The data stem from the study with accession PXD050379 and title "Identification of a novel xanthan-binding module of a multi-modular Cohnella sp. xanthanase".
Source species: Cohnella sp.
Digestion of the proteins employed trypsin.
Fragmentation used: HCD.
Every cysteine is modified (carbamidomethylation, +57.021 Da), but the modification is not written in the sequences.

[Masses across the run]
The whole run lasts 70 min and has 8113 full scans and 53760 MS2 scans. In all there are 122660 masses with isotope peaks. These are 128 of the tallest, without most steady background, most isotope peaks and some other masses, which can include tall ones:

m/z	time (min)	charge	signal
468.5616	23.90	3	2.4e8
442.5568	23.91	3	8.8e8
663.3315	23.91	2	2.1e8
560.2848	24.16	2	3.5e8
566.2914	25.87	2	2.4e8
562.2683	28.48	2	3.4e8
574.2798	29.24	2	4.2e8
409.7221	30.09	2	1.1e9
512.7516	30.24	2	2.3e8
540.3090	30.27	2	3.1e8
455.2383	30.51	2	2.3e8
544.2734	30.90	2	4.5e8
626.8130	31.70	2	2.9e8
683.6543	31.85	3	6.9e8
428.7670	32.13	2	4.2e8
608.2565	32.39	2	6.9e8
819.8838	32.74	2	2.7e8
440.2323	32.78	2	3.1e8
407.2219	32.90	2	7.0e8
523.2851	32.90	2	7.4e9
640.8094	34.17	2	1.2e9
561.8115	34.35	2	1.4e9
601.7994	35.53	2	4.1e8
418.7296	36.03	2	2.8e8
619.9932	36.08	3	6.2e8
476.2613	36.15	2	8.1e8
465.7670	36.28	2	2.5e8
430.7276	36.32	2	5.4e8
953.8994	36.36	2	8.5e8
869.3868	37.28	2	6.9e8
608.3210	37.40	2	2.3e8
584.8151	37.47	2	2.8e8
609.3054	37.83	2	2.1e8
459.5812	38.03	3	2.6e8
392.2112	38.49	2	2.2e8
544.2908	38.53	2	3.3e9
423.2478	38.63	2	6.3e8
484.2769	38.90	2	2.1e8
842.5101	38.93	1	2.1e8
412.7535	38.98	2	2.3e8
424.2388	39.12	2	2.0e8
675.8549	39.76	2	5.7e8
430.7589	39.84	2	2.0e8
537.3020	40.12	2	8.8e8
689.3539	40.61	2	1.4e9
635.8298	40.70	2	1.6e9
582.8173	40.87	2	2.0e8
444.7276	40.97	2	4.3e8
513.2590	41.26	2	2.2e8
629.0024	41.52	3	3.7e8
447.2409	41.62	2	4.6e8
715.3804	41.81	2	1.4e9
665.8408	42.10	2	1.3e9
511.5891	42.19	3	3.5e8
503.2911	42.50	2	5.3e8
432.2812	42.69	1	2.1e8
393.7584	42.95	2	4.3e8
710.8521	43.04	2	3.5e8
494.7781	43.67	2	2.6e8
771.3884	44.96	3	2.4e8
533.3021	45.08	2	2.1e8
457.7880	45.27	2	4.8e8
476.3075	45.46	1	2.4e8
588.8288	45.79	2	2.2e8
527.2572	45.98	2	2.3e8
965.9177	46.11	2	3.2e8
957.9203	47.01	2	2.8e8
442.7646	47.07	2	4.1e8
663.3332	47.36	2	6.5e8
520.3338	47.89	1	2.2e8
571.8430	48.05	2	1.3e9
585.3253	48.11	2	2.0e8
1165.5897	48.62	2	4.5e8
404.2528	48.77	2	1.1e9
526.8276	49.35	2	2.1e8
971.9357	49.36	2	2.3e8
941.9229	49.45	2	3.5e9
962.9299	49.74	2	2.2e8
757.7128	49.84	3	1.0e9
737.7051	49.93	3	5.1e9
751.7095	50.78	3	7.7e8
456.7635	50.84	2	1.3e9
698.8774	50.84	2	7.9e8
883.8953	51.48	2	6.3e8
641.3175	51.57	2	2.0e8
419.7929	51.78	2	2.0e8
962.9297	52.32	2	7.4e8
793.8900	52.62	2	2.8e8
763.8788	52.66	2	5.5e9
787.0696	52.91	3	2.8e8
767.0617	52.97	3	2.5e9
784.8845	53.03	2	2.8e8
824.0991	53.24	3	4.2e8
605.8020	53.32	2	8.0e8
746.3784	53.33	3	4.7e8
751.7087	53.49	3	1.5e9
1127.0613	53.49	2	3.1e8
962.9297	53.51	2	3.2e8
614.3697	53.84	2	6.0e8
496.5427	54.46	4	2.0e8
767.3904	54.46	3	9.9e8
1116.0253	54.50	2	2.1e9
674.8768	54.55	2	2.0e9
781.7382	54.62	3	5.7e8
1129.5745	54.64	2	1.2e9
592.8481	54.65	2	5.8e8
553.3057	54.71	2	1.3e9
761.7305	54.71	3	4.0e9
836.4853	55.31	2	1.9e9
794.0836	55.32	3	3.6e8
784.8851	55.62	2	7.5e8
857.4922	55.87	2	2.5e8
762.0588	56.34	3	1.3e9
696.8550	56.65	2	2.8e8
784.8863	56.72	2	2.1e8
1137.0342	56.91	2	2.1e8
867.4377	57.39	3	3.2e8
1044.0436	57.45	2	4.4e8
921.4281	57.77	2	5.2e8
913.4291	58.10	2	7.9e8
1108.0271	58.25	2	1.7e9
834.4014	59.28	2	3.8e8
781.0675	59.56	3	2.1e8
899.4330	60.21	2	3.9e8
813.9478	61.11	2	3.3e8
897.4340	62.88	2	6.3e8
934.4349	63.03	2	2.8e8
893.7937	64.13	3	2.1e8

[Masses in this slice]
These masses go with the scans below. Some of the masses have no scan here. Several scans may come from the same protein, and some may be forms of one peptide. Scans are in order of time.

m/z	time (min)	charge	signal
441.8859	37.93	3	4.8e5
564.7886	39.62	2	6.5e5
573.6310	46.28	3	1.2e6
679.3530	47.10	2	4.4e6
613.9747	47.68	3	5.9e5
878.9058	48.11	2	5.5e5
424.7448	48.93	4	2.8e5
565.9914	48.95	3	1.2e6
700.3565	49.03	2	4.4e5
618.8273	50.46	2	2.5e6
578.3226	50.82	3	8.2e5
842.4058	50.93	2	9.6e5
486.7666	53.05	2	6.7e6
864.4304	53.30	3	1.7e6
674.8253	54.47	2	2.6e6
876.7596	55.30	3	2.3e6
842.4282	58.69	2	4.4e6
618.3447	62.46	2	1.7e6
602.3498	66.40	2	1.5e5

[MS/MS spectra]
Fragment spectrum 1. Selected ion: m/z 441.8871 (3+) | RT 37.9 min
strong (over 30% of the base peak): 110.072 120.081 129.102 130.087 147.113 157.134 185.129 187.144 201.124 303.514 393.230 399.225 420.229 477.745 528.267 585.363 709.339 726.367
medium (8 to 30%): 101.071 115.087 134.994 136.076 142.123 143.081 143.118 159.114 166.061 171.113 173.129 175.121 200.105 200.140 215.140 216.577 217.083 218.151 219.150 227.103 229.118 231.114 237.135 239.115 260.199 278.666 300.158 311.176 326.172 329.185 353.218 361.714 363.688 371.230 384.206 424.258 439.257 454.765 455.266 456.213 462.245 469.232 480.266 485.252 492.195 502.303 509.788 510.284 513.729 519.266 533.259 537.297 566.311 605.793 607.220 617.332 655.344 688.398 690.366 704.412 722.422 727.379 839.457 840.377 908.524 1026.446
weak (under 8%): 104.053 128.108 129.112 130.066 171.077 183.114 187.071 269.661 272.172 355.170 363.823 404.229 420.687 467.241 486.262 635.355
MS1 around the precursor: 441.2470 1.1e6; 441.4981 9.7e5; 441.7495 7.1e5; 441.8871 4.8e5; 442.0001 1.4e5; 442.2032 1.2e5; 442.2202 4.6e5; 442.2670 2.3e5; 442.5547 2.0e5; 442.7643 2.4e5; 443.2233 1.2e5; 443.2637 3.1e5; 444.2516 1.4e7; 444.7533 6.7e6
Peak annotations:
mz,ion
110.072,H immonium
157.134,a2
709.339,y7
185.129,b2
175.121,y1
513.729,y10(2+)
480.266,y4
1026.446,y10
840.377,y8
605.793,y12(2+)
456.213,y9(2+)
104.053,M immonium
272.172,y2
420.687,y8(2+)
129.112,R immonium
355.170,y7(2+)
Candidates: {"IAIDAMGGDHAPR": 0.99}
From: Phosphate acyltransferase (plsX, A0ABT6TI77, Cohnella hashimotonis)
Further peaks fit a co-eluting peptide: FVHTVAAQSVHPEVLK, 4+, precursor 441.25. Ions: y1 147.113, y2 260.199, b3 384.206, b4 485.252, y5 585.363, y6 722.422, y8 908.524

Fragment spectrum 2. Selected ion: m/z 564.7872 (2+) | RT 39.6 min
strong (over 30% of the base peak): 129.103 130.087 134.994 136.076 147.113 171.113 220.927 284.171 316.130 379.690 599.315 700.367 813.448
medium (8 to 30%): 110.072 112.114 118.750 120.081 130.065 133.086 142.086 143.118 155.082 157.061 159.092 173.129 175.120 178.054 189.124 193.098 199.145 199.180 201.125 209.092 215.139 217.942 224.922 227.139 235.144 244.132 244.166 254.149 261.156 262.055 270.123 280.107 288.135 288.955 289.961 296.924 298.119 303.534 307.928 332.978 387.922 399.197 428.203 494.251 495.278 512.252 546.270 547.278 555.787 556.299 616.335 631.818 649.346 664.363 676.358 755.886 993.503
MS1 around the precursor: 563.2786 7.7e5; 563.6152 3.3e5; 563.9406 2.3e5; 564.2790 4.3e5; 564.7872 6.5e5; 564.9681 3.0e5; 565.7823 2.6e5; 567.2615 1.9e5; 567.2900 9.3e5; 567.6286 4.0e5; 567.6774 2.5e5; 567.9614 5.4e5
Peak annotations:
mz,ion
129.103,y1-18
700.367,y6
147.113,y1
813.448,y7
284.171,y2
599.315,y5
130.087,y1-17
316.130,b2
288.135,a2
110.072,H immonium
555.787,parent-18(2+)
298.119,b2-18
512.252,b4-18
399.197,y3
159.092,W immonium
Candidates: {"EWLTTVDHK": 0.90}
From: Cbb3-type cytochrome c oxidase subunit I (KB449_34965, A0ABT6TW39, Cohnella hashimotonis)

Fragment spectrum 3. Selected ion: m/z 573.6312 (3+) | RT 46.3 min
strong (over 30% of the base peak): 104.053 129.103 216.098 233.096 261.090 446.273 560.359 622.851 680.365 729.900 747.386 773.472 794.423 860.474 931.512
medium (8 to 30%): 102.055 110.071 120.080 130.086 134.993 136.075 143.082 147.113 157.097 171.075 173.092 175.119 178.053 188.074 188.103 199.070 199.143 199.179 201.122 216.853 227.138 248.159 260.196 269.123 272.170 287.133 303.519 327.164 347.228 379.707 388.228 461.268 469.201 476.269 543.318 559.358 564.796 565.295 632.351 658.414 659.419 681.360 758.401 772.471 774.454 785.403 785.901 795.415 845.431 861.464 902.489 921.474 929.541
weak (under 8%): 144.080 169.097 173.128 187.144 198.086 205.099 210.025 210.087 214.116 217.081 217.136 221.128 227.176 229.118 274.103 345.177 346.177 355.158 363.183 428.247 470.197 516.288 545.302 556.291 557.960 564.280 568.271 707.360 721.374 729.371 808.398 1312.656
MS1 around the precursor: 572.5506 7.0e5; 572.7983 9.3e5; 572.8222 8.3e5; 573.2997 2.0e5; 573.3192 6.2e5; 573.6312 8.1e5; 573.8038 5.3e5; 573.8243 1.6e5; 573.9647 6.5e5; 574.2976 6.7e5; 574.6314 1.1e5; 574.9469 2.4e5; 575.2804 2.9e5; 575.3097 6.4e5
Peak annotations:
mz,ion
729.900,y13(2+)
104.053,M immonium
794.423,y14(2+)
233.096,a2
261.090,b2
622.851,y11(2+)
680.365,y12(2+)
129.103,y1-18
147.113,y1
130.086,y1-17
785.901,y14-17(2+)
461.268,y4
260.196,y2
102.055,E immonium
347.228,y3
428.247,y8-17(2+)
Candidates: {"MEVDDRTQAVINSIK": 0.99}
From: Response regulator transcription factor (KB449_35755, A0ABT6TUW5, Cohnella hashimotonis)

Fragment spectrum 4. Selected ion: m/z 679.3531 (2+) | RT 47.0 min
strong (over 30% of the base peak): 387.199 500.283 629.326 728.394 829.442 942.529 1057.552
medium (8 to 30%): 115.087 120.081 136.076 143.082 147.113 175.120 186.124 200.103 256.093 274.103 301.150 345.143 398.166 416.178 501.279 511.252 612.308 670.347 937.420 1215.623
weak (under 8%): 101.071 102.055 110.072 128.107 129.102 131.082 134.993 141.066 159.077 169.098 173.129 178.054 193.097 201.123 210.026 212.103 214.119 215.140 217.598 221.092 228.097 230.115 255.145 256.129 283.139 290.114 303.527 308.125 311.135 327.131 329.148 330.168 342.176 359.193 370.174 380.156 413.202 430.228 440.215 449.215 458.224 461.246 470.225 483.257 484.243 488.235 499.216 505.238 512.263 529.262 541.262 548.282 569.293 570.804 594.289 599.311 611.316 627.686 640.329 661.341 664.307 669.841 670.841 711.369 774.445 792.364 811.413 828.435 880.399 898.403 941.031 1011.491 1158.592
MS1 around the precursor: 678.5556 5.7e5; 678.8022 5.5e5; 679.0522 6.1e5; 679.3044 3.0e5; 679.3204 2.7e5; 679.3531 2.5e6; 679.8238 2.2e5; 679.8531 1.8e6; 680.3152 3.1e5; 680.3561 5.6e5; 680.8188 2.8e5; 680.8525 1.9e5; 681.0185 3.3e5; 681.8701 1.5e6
Peak annotations:
mz,ion
829.442,y7
728.394,y6
629.326,y5
387.199,y3
1057.552,y9
500.283,y4
942.529,y8
143.082,b2
175.120,y1
115.087,a2
1215.623,y11
416.178,b5
274.103,int(GTD)
511.252,b6-18
398.166,b5-18
200.103,b3
256.093,int(GTD-18)
301.150,b4
670.347,parent-18(2+)
345.143,int(AGTD)
159.077,int(GT)
529.262,b6
131.082,int(GT-28)
1158.592,y10
370.174,y3-17
173.129,int(TV-28)
283.139,b4-18
201.123,int(TV)
599.311,y11-18(2+)
670.841,parent-17(2+)
711.369,b8-18
330.168,int(TDL)
483.257,y4-17
230.115,int(AGT)
611.316,y5-18
215.140,int(LT)
212.103,int(AGT-18)
570.804,y10-18(2+)
102.055,E immonium
141.066,int(GT-18)
Candidates: {"AAGTDLTVELPDR": 0.99}
From: Aminopeptidase (KB449_16580, A0ABT6TIN9, Cohnella hashimotonis)

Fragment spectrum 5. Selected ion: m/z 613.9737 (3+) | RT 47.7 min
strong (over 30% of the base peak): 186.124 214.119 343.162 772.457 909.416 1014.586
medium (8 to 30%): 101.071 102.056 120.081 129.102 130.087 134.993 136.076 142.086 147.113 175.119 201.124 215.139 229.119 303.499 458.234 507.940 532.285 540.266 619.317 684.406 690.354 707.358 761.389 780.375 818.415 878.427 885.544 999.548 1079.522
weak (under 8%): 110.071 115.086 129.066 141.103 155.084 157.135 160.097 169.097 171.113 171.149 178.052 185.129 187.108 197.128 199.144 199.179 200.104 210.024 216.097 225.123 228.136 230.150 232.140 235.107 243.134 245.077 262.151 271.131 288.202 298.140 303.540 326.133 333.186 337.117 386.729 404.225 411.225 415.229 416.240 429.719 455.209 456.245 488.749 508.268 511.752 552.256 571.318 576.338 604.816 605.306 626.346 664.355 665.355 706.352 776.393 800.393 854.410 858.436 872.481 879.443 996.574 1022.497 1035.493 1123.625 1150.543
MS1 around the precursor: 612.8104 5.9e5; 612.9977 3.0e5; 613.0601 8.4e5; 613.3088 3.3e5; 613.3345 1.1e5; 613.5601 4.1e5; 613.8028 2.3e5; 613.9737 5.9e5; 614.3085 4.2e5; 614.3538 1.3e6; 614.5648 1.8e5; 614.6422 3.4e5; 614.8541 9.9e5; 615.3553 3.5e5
Peak annotations:
mz,ion
214.119,int(AAA)
909.416,b7
818.415,y10
619.317,y7
532.285,y6
136.076,Y immonium
690.354,y8
102.056,E immonium
780.375,b6
458.234,y5-17
540.266,b9(2+)
1079.522,b9
761.389,y9
175.119,y1
404.225,y4
333.186,y3
1022.497,b8
511.752,b8(2+)
800.393,y10-18
1150.543,b10
200.104,int(GAA)
262.151,y2
552.256,b4
455.209,b7(2+)
216.097,int(ASG)
Candidates: {"RMTYLDEIGAASGAAASR": 0.99}
From: Response regulator transcription factor (KB449_35755, A0ABT6TUW5, Cohnella hashimotonis)

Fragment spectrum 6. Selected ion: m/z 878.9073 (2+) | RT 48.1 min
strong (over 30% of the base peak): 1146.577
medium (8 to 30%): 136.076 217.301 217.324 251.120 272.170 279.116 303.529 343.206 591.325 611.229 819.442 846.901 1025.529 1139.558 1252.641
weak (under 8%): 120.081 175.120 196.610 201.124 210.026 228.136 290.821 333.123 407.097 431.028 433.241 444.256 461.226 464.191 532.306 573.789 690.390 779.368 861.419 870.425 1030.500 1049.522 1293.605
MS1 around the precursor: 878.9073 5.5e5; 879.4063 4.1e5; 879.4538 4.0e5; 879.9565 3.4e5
Peak annotations:
mz,ion
1146.577,y10
846.901,parent-64(2+)
343.206,y3
272.170,y2
591.325,y5
251.120,a2
819.442,y7
279.116,b2
611.229,b5
120.081,F immonium
333.123,int(ANM[Oxidation])
1049.522,y9
175.120,y1
464.191,b4
690.390,y6
1293.605,y11
444.256,y4
573.789,y10(2+)
Candidates: {"FMANM[Oxidation]PTEEVFTAPR": 0.99}
From: Aminopeptidase (KB449_16580, A0ABT6TIN9, Cohnella hashimotonis)

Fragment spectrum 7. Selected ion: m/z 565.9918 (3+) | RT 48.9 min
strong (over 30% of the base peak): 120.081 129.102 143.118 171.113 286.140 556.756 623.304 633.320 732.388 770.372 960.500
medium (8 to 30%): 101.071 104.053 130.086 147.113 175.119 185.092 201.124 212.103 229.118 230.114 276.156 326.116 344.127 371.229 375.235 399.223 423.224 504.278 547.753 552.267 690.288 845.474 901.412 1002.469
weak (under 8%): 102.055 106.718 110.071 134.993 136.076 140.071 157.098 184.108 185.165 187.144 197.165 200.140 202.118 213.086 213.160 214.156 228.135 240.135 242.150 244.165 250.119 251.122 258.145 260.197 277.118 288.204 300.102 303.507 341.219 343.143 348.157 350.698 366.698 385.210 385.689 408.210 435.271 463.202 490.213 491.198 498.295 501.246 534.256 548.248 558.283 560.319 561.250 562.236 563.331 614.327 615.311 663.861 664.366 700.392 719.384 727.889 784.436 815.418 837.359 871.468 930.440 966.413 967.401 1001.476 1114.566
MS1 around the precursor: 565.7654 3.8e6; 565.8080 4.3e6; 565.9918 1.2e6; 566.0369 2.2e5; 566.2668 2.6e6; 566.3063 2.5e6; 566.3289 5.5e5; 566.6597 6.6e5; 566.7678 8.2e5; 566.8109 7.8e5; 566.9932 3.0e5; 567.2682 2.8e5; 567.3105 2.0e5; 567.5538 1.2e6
Peak annotations:
mz,ion
120.081,F immonium
175.119,y1
101.071,Q immonium
719.384,y12-17(2+)
1001.476,y8
560.319,parent-17(3+)
563.331,y4
110.071,H immonium
408.210,y6(2+)
501.246,y8(2+)
614.327,y10(2+)
727.889,y12(2+)
930.440,y7
700.392,y5
350.698,y5(2+)
1114.566,y9
435.271,y3
664.366,y11(2+)+i
663.861,y11(2+)
815.418,y6
784.436,y13(2+)
Candidates: {"KIQVLLADDHQLFR": 0.90}
From: Response regulator transcription factor (KB449_35755, A0ABT6TUW5, Cohnella hashimotonis)

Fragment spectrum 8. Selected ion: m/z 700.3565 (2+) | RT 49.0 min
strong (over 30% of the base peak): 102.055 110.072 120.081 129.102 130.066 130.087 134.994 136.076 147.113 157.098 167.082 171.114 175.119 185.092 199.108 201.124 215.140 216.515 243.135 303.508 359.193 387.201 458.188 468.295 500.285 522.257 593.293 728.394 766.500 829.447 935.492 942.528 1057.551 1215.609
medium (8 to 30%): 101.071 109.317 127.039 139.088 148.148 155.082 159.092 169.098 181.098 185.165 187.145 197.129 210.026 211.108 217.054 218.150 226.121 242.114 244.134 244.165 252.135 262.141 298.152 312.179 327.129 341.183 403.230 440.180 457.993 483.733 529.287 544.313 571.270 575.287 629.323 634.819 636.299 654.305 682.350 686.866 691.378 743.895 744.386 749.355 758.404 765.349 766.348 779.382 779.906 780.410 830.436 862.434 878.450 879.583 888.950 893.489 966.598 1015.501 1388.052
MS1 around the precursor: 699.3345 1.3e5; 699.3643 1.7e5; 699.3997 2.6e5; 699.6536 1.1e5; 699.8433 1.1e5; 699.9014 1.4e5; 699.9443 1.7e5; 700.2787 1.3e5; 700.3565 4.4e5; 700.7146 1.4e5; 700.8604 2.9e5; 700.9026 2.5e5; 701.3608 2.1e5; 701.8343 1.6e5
Against scan 4, this peptide measures about 42.01 Da heavier. Recurring here: scan 4's y3, y4, y5, y6, y7, y8, y9 and y11. Shifted by that mass: scan 4's b2 to 185.092, b3 to 242.114, b5 to 458.188, b6 to 571.270.
Peak annotations:
mz,ion
175.119,y1
829.447,y7
167.082,b2-18
157.098,a2
728.394,y6
102.055,E immonium
1215.609,y11
500.285,y4
1057.551,y9
458.188,b5
387.201,y3
942.528,y8
185.092,b2
242.114,b3
629.323,y5
654.305,b7-18
634.819,y12-18(2+)
571.270,b6
440.180,b5-18
529.287,y9(2+)
Candidates: {"[Acetyl]-AAGTDLTVELPDR": 0.85}
From: Aminopeptidase (KB449_16580, A0ABT6TIN9, Cohnella hashimotonis)

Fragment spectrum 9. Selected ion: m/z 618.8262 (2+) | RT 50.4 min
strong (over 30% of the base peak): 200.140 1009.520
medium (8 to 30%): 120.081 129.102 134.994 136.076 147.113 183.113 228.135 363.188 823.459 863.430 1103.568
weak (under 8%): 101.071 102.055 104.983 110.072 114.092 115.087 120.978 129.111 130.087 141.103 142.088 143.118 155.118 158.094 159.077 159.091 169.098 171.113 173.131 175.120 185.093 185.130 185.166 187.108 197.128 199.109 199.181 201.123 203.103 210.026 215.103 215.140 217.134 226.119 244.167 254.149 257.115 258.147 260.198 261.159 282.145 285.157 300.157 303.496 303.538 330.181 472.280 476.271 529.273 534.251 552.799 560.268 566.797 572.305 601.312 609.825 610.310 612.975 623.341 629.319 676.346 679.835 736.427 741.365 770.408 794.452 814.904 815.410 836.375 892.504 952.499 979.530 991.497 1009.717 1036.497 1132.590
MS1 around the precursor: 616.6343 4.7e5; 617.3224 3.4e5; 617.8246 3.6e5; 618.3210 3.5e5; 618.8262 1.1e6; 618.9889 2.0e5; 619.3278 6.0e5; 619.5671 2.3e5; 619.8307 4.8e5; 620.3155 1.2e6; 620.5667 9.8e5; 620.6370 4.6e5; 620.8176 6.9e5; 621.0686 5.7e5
Peak annotations:
mz,ion
200.140,a2
1009.520,y9
228.135,b2
129.102,y1-18
363.188,y3
823.459,y7
183.113,int(SL-18)
147.113,y1
120.081,F immonium
623.341,y5
130.087,y1-17
476.271,y4
952.499,y8
201.123,int(SL)
102.055,E immonium
736.427,y6
171.113,int(IG)
609.825,parent-18(2+)
285.157,b3
300.157,int(IGE)
143.118,int(IG-28)
610.310,parent-17(2+)
261.159,int(LF)
258.147,y2-18
282.145,int(IGE-18)
173.131,int(SL-28)
552.799,y10-18(2+)
Candidates: {"NIGESLFISEK": 0.99}
From: Response regulator transcription factor (KB449_35755, A0ABT6TUW5, Cohnella hashimotonis)

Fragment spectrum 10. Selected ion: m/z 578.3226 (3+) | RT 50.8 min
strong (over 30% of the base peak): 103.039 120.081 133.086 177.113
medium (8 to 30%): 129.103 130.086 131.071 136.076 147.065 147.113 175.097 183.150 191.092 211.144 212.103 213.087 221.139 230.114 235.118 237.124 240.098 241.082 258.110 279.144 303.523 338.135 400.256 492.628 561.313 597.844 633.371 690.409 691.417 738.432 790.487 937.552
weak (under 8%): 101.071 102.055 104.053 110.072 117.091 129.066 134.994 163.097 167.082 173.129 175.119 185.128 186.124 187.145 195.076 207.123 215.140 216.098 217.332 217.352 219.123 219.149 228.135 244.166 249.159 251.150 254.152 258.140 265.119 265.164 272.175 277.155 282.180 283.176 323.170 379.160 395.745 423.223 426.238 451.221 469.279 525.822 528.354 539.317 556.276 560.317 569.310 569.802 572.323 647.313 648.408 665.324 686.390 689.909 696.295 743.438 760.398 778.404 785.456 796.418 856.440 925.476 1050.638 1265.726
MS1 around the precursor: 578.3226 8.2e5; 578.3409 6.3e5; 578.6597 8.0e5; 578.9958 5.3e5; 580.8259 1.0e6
Peak annotations:
mz,ion
120.081,F immonium
129.103,y1-18
691.417,y6
400.256,y4
738.432,y14(2+)
230.114,a2
790.487,y7
136.076,Y immonium
937.552,y8
147.113,y1
492.628,y14(3+)
258.110,b2
633.371,y12(2+)
240.098,b2-18
338.135,b3-17
130.086,y1-17
690.409,y13(2+)+i
241.082,b2-17
597.844,y11(2+)
572.323,parent-18(3+)
689.909,y13(2+)
101.071,a1
282.180,int(PLA)
102.055,E immonium
469.279,y8(2+)
451.221,b4-17
778.404,b8-18
528.354,y5
216.098,int(AGS)
665.324,b7-18
395.745,y7(2+)
525.822,y9(2+)
1265.726,y12
539.317,int(PLAGSL)
796.418,b8
283.176,int(KPG)
925.476,b9-18
254.152,int(PGV)
426.238,int(PLAGS)
1050.638,y9
Candidates: {"QEPLAGSLFVYKPGVK": 0.90}
From: Regucalcin (DFP98_123117, A0A3D9IRY0, Cohnella phaseoli)

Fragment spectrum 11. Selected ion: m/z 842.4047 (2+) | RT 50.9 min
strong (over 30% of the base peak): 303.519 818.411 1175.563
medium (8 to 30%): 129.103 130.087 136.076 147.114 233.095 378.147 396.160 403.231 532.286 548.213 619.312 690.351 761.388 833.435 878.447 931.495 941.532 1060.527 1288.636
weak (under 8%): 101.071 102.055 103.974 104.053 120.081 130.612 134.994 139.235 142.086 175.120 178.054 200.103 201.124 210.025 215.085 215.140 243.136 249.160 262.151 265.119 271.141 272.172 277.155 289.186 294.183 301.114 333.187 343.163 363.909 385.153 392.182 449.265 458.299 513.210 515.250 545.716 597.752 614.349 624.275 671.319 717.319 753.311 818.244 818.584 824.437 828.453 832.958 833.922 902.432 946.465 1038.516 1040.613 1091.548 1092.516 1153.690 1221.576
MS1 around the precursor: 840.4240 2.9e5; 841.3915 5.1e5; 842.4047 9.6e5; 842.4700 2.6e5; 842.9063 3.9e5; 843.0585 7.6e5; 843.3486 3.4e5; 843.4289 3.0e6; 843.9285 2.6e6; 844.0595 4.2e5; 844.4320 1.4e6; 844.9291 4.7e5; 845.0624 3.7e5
Relative to scan 5, the neutral mass is about 156.10 Da lighter. The peaks in common include that scan's y1, y2, y3, y6, y7, y8, y9 and y10. Moved by the same mass: scan 5's b4 to 396.160 (b3 here), b6 to 624.275 (b5 here), b7 to 753.311 (b6 here).
Peak annotations:
mz,ion
818.411,y10
1175.563,y13
690.351,y8
136.076,Y immonium
931.495,y11
619.312,y7
378.147,b3-18
396.160,b3
1060.527,y12
761.388,y9
1288.636,y14
532.286,y6
233.095,b2
392.182,int(YLD)
215.085,b2-18
102.055,E immonium
624.275,b5
262.151,y2
175.120,y1
265.119,int(TY)
271.141,int(GAAA)
753.311,b6
200.103,int(GAA)
333.187,y3
277.155,int(YL)
243.136,int(EI)
515.250,y6-17
249.160,int(YL-28)
215.140,int(EI-28)
104.053,M immonium
Candidates: {"MTYLDEIGAASGAAASR": 0.99}
From: Response regulator transcription factor (KB449_35755, A0ABT6TUW5, Cohnella hashimotonis)

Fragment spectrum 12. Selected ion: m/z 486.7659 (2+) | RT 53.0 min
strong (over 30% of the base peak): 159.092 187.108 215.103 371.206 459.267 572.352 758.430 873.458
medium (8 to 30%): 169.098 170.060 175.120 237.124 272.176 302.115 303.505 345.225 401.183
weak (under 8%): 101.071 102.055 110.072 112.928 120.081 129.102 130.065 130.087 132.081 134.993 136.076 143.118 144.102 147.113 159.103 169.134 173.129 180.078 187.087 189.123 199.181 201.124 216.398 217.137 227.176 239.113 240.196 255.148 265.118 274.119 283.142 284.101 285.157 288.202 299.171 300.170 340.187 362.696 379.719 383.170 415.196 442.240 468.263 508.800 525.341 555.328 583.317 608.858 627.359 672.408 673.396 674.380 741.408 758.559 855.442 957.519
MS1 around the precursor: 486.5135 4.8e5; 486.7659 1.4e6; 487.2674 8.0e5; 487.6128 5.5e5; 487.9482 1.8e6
Peak annotations:
mz,ion
159.092,W immonium
459.267,y4
758.430,y6
572.352,y5
873.458,y7
187.108,a2
215.103,b2
371.206,y6-17(2+)
272.176,int(WL-28)
401.183,b3
345.225,y3
175.120,y1
302.115,int(DW)
274.119,int(DW-28)
442.240,y4-17
379.719,y6(2+)
383.170,b3-18
300.170,int(WL)
555.328,y5-17
285.157,int(LNG)
741.408,y6-17
855.442,y7-18
288.202,y2
415.196,int(DWL)
Candidates: {"VDWLNGLR": 0.99}
From: Aminopeptidase (KB449_16580, A0ABT6TIN9, Cohnella hashimotonis)

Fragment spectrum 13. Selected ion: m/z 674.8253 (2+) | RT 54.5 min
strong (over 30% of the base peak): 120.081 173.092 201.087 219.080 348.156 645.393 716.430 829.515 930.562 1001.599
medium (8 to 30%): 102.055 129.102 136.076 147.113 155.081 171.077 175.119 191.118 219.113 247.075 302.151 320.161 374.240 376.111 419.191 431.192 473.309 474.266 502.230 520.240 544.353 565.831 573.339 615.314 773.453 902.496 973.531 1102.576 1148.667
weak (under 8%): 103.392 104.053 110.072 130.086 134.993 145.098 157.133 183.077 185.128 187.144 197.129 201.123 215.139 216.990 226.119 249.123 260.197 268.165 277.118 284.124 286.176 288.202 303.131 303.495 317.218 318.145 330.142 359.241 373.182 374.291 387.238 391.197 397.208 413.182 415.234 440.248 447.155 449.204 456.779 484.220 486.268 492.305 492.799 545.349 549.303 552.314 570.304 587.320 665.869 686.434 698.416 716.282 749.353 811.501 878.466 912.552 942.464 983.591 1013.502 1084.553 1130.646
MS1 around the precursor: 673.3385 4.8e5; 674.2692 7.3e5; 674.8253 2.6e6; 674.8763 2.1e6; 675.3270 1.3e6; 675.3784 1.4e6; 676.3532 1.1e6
Peak annotations:
mz,ion
219.080,a2
247.075,b2
773.453,y7
973.531,y9
902.496,y8
573.339,y5
1102.576,y10
102.055,E immonium
175.119,y1
474.266,y4
359.241,y3
447.155,b4
104.053,M immonium
288.202,y2
Candidates: {"DMEAESLVDAIR": 0.99}
From: Response regulator transcription factor (KB449_35755, A0ABT6TUW5, Cohnella hashimotonis)

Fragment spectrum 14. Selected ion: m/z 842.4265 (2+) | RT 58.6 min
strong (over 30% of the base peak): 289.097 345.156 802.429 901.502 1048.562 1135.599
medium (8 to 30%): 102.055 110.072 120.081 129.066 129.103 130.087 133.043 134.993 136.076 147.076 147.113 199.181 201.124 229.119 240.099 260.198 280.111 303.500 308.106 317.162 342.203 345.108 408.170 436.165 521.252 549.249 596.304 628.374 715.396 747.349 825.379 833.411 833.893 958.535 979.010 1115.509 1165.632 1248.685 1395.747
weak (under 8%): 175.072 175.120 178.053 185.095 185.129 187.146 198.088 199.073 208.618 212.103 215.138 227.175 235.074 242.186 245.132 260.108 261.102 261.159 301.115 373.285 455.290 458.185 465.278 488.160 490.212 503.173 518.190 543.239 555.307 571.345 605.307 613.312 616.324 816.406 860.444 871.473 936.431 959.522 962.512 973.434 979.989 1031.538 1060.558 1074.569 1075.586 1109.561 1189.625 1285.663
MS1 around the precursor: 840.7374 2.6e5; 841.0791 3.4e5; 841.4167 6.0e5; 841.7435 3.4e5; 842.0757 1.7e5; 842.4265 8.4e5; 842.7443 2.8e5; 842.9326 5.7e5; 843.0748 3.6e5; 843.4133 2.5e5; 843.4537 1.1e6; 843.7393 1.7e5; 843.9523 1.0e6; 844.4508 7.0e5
Peak annotations:
mz,ion
1135.599,y11
289.097,b3
802.429,y8
901.502,y9
1048.562,y10
133.043,C(cam) immonium
1248.685,y12
436.165,b4
147.113,y1
120.081,F immonium
129.103,y1-18
628.374,y6
715.396,y7
408.170,a4
260.198,y2
308.106,int(CF)
1395.747,y13
549.249,b5
521.252,a5
130.087,y1-17
147.076,int(SS-28)
129.066,b2
280.111,int(CF-28)
201.124,int(IS)
833.411,parent-18(2+)
175.072,int(SS)
571.345,y5
261.159,int(FI)
616.324,y12-17(2+)
261.102,a3
1031.538,y10-17
242.186,y2-18
Candidates: {"GACFISFVSSGPDVLK": 0.99}
From: Aminopeptidase (KB449_16580, A0ABT6TIN9, Cohnella hashimotonis)

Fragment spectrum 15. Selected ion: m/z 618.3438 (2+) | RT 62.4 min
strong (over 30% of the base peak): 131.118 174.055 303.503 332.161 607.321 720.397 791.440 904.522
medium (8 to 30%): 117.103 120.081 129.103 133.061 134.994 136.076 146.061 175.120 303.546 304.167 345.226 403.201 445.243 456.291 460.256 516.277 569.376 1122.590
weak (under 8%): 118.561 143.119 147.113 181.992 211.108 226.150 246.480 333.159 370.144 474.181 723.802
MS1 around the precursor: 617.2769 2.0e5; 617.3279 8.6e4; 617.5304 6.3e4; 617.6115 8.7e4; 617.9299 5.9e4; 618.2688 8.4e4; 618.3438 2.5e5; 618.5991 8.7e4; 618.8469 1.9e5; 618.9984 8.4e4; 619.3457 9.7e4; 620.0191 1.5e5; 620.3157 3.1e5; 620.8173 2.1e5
Peak annotations:
mz,ion
904.522,y8
332.161,b2
791.440,y7
607.321,y5
720.397,y6
445.243,b3
120.081,F immonium
345.226,y3
175.120,y1
1122.590,y9
304.167,y5(2+)
516.277,b4
403.201,int(W[Dioxidation]LA)
460.256,y4
Candidates: {"LW[Dioxidation]LAIFDAVR": 0.90}
From: Aminopeptidase (KB449_16580, A0ABT6TIN9, Cohnella hashimotonis)

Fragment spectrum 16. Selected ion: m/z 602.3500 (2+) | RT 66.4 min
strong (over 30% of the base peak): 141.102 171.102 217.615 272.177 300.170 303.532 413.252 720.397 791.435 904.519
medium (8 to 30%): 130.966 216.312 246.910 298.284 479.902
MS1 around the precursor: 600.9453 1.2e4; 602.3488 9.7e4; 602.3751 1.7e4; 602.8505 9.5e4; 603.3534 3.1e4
Against scan 15, the neutral mass is about 31.99 Da lighter. Shared peaks include that scan's y6, y7 and y8. Shifted by that mass: that scan's b2 to 300.170, b3 to 413.252.
Peak annotations:
mz,ion
904.519,y8
300.170,b2
791.435,y7
272.177,a2
720.397,y6
413.252,b3
Candidates: {"LWLAIFDAVR": 0.90}
From: Aminopeptidase (KB449_16580, A0ABT6TIN9, Cohnella hashimotonis)

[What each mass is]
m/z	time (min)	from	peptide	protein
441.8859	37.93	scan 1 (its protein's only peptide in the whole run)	IAIDAMGGDHAPR	plsX (rests on one peptide)
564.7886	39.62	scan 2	EWLTTVDHK	Cbb3-type cytochrome c oxidase subunit I (A0ABT6TW39)
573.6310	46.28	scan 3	MEVDDRTQAVINSIK	Response regulator transcription factor (A0ABT6TUW5)
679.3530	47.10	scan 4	AAGTDLTVELPDR	Aminopeptidase (A0ABT6TIN9)
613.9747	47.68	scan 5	RMTYLDEIGAASGAAASR	Response regulator transcription factor (A0ABT6TUW5)
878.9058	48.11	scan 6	FMANM[Oxidation]PTEEVFTAPR	Aminopeptidase (A0ABT6TIN9)
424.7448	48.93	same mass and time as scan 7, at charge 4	KIQVLLADDHQLFR	Response regulator transcription factor (A0ABT6TUW5)
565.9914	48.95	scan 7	KIQVLLADDHQLFR	Response regulator transcription factor (A0ABT6TUW5)
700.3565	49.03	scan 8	[Acetyl]-AAGTDLTVELPDR	Aminopeptidase (A0ABT6TIN9)
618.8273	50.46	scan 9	NIGESLFISEK	Response regulator transcription factor (A0ABT6TUW5)
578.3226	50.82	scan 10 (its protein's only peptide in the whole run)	QEPLAGSLFVYKPGVK	Regucalcin (A0A3D9IRY0) (rests on one peptide)
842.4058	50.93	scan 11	MTYLDEIGAASGAAASR	Response regulator transcription factor (A0ABT6TUW5)
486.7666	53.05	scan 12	VDWLNGLR	Aminopeptidase (A0ABT6TIN9)
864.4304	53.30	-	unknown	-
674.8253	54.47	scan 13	DMEAESLVDAIR	Response regulator transcription factor (A0ABT6TUW5)
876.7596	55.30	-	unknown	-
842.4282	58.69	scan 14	GACFISFVSSGPDVLK	Aminopeptidase (A0ABT6TIN9)
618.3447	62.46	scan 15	LW[Dioxidation]LAIFDAVR	Aminopeptidase (A0ABT6TIN9)
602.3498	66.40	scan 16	LWLAIFDAVR	Aminopeptidase (A0ABT6TIN9)

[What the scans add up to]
- Scans 3, 5, 7, 9, 11 and 13: 6 peptides of Response regulator transcription factor (KB449_35755, A0ABT6TUW5, Cohnella hashimotonis). These scans cover residues 13-26, 117-128, 151-168, 201-211 and 224-238 of its 244 residues.
- Scans 4, 6, 8, 12, 14, 15 and 16: 5 peptides of Aminopeptidase (KB449_16580, A0ABT6TIN9, Cohnella hashimotonis). These scans cover residues 95-110, 169-178, 199-206, 214-226 and 242-256 of its 409 residues.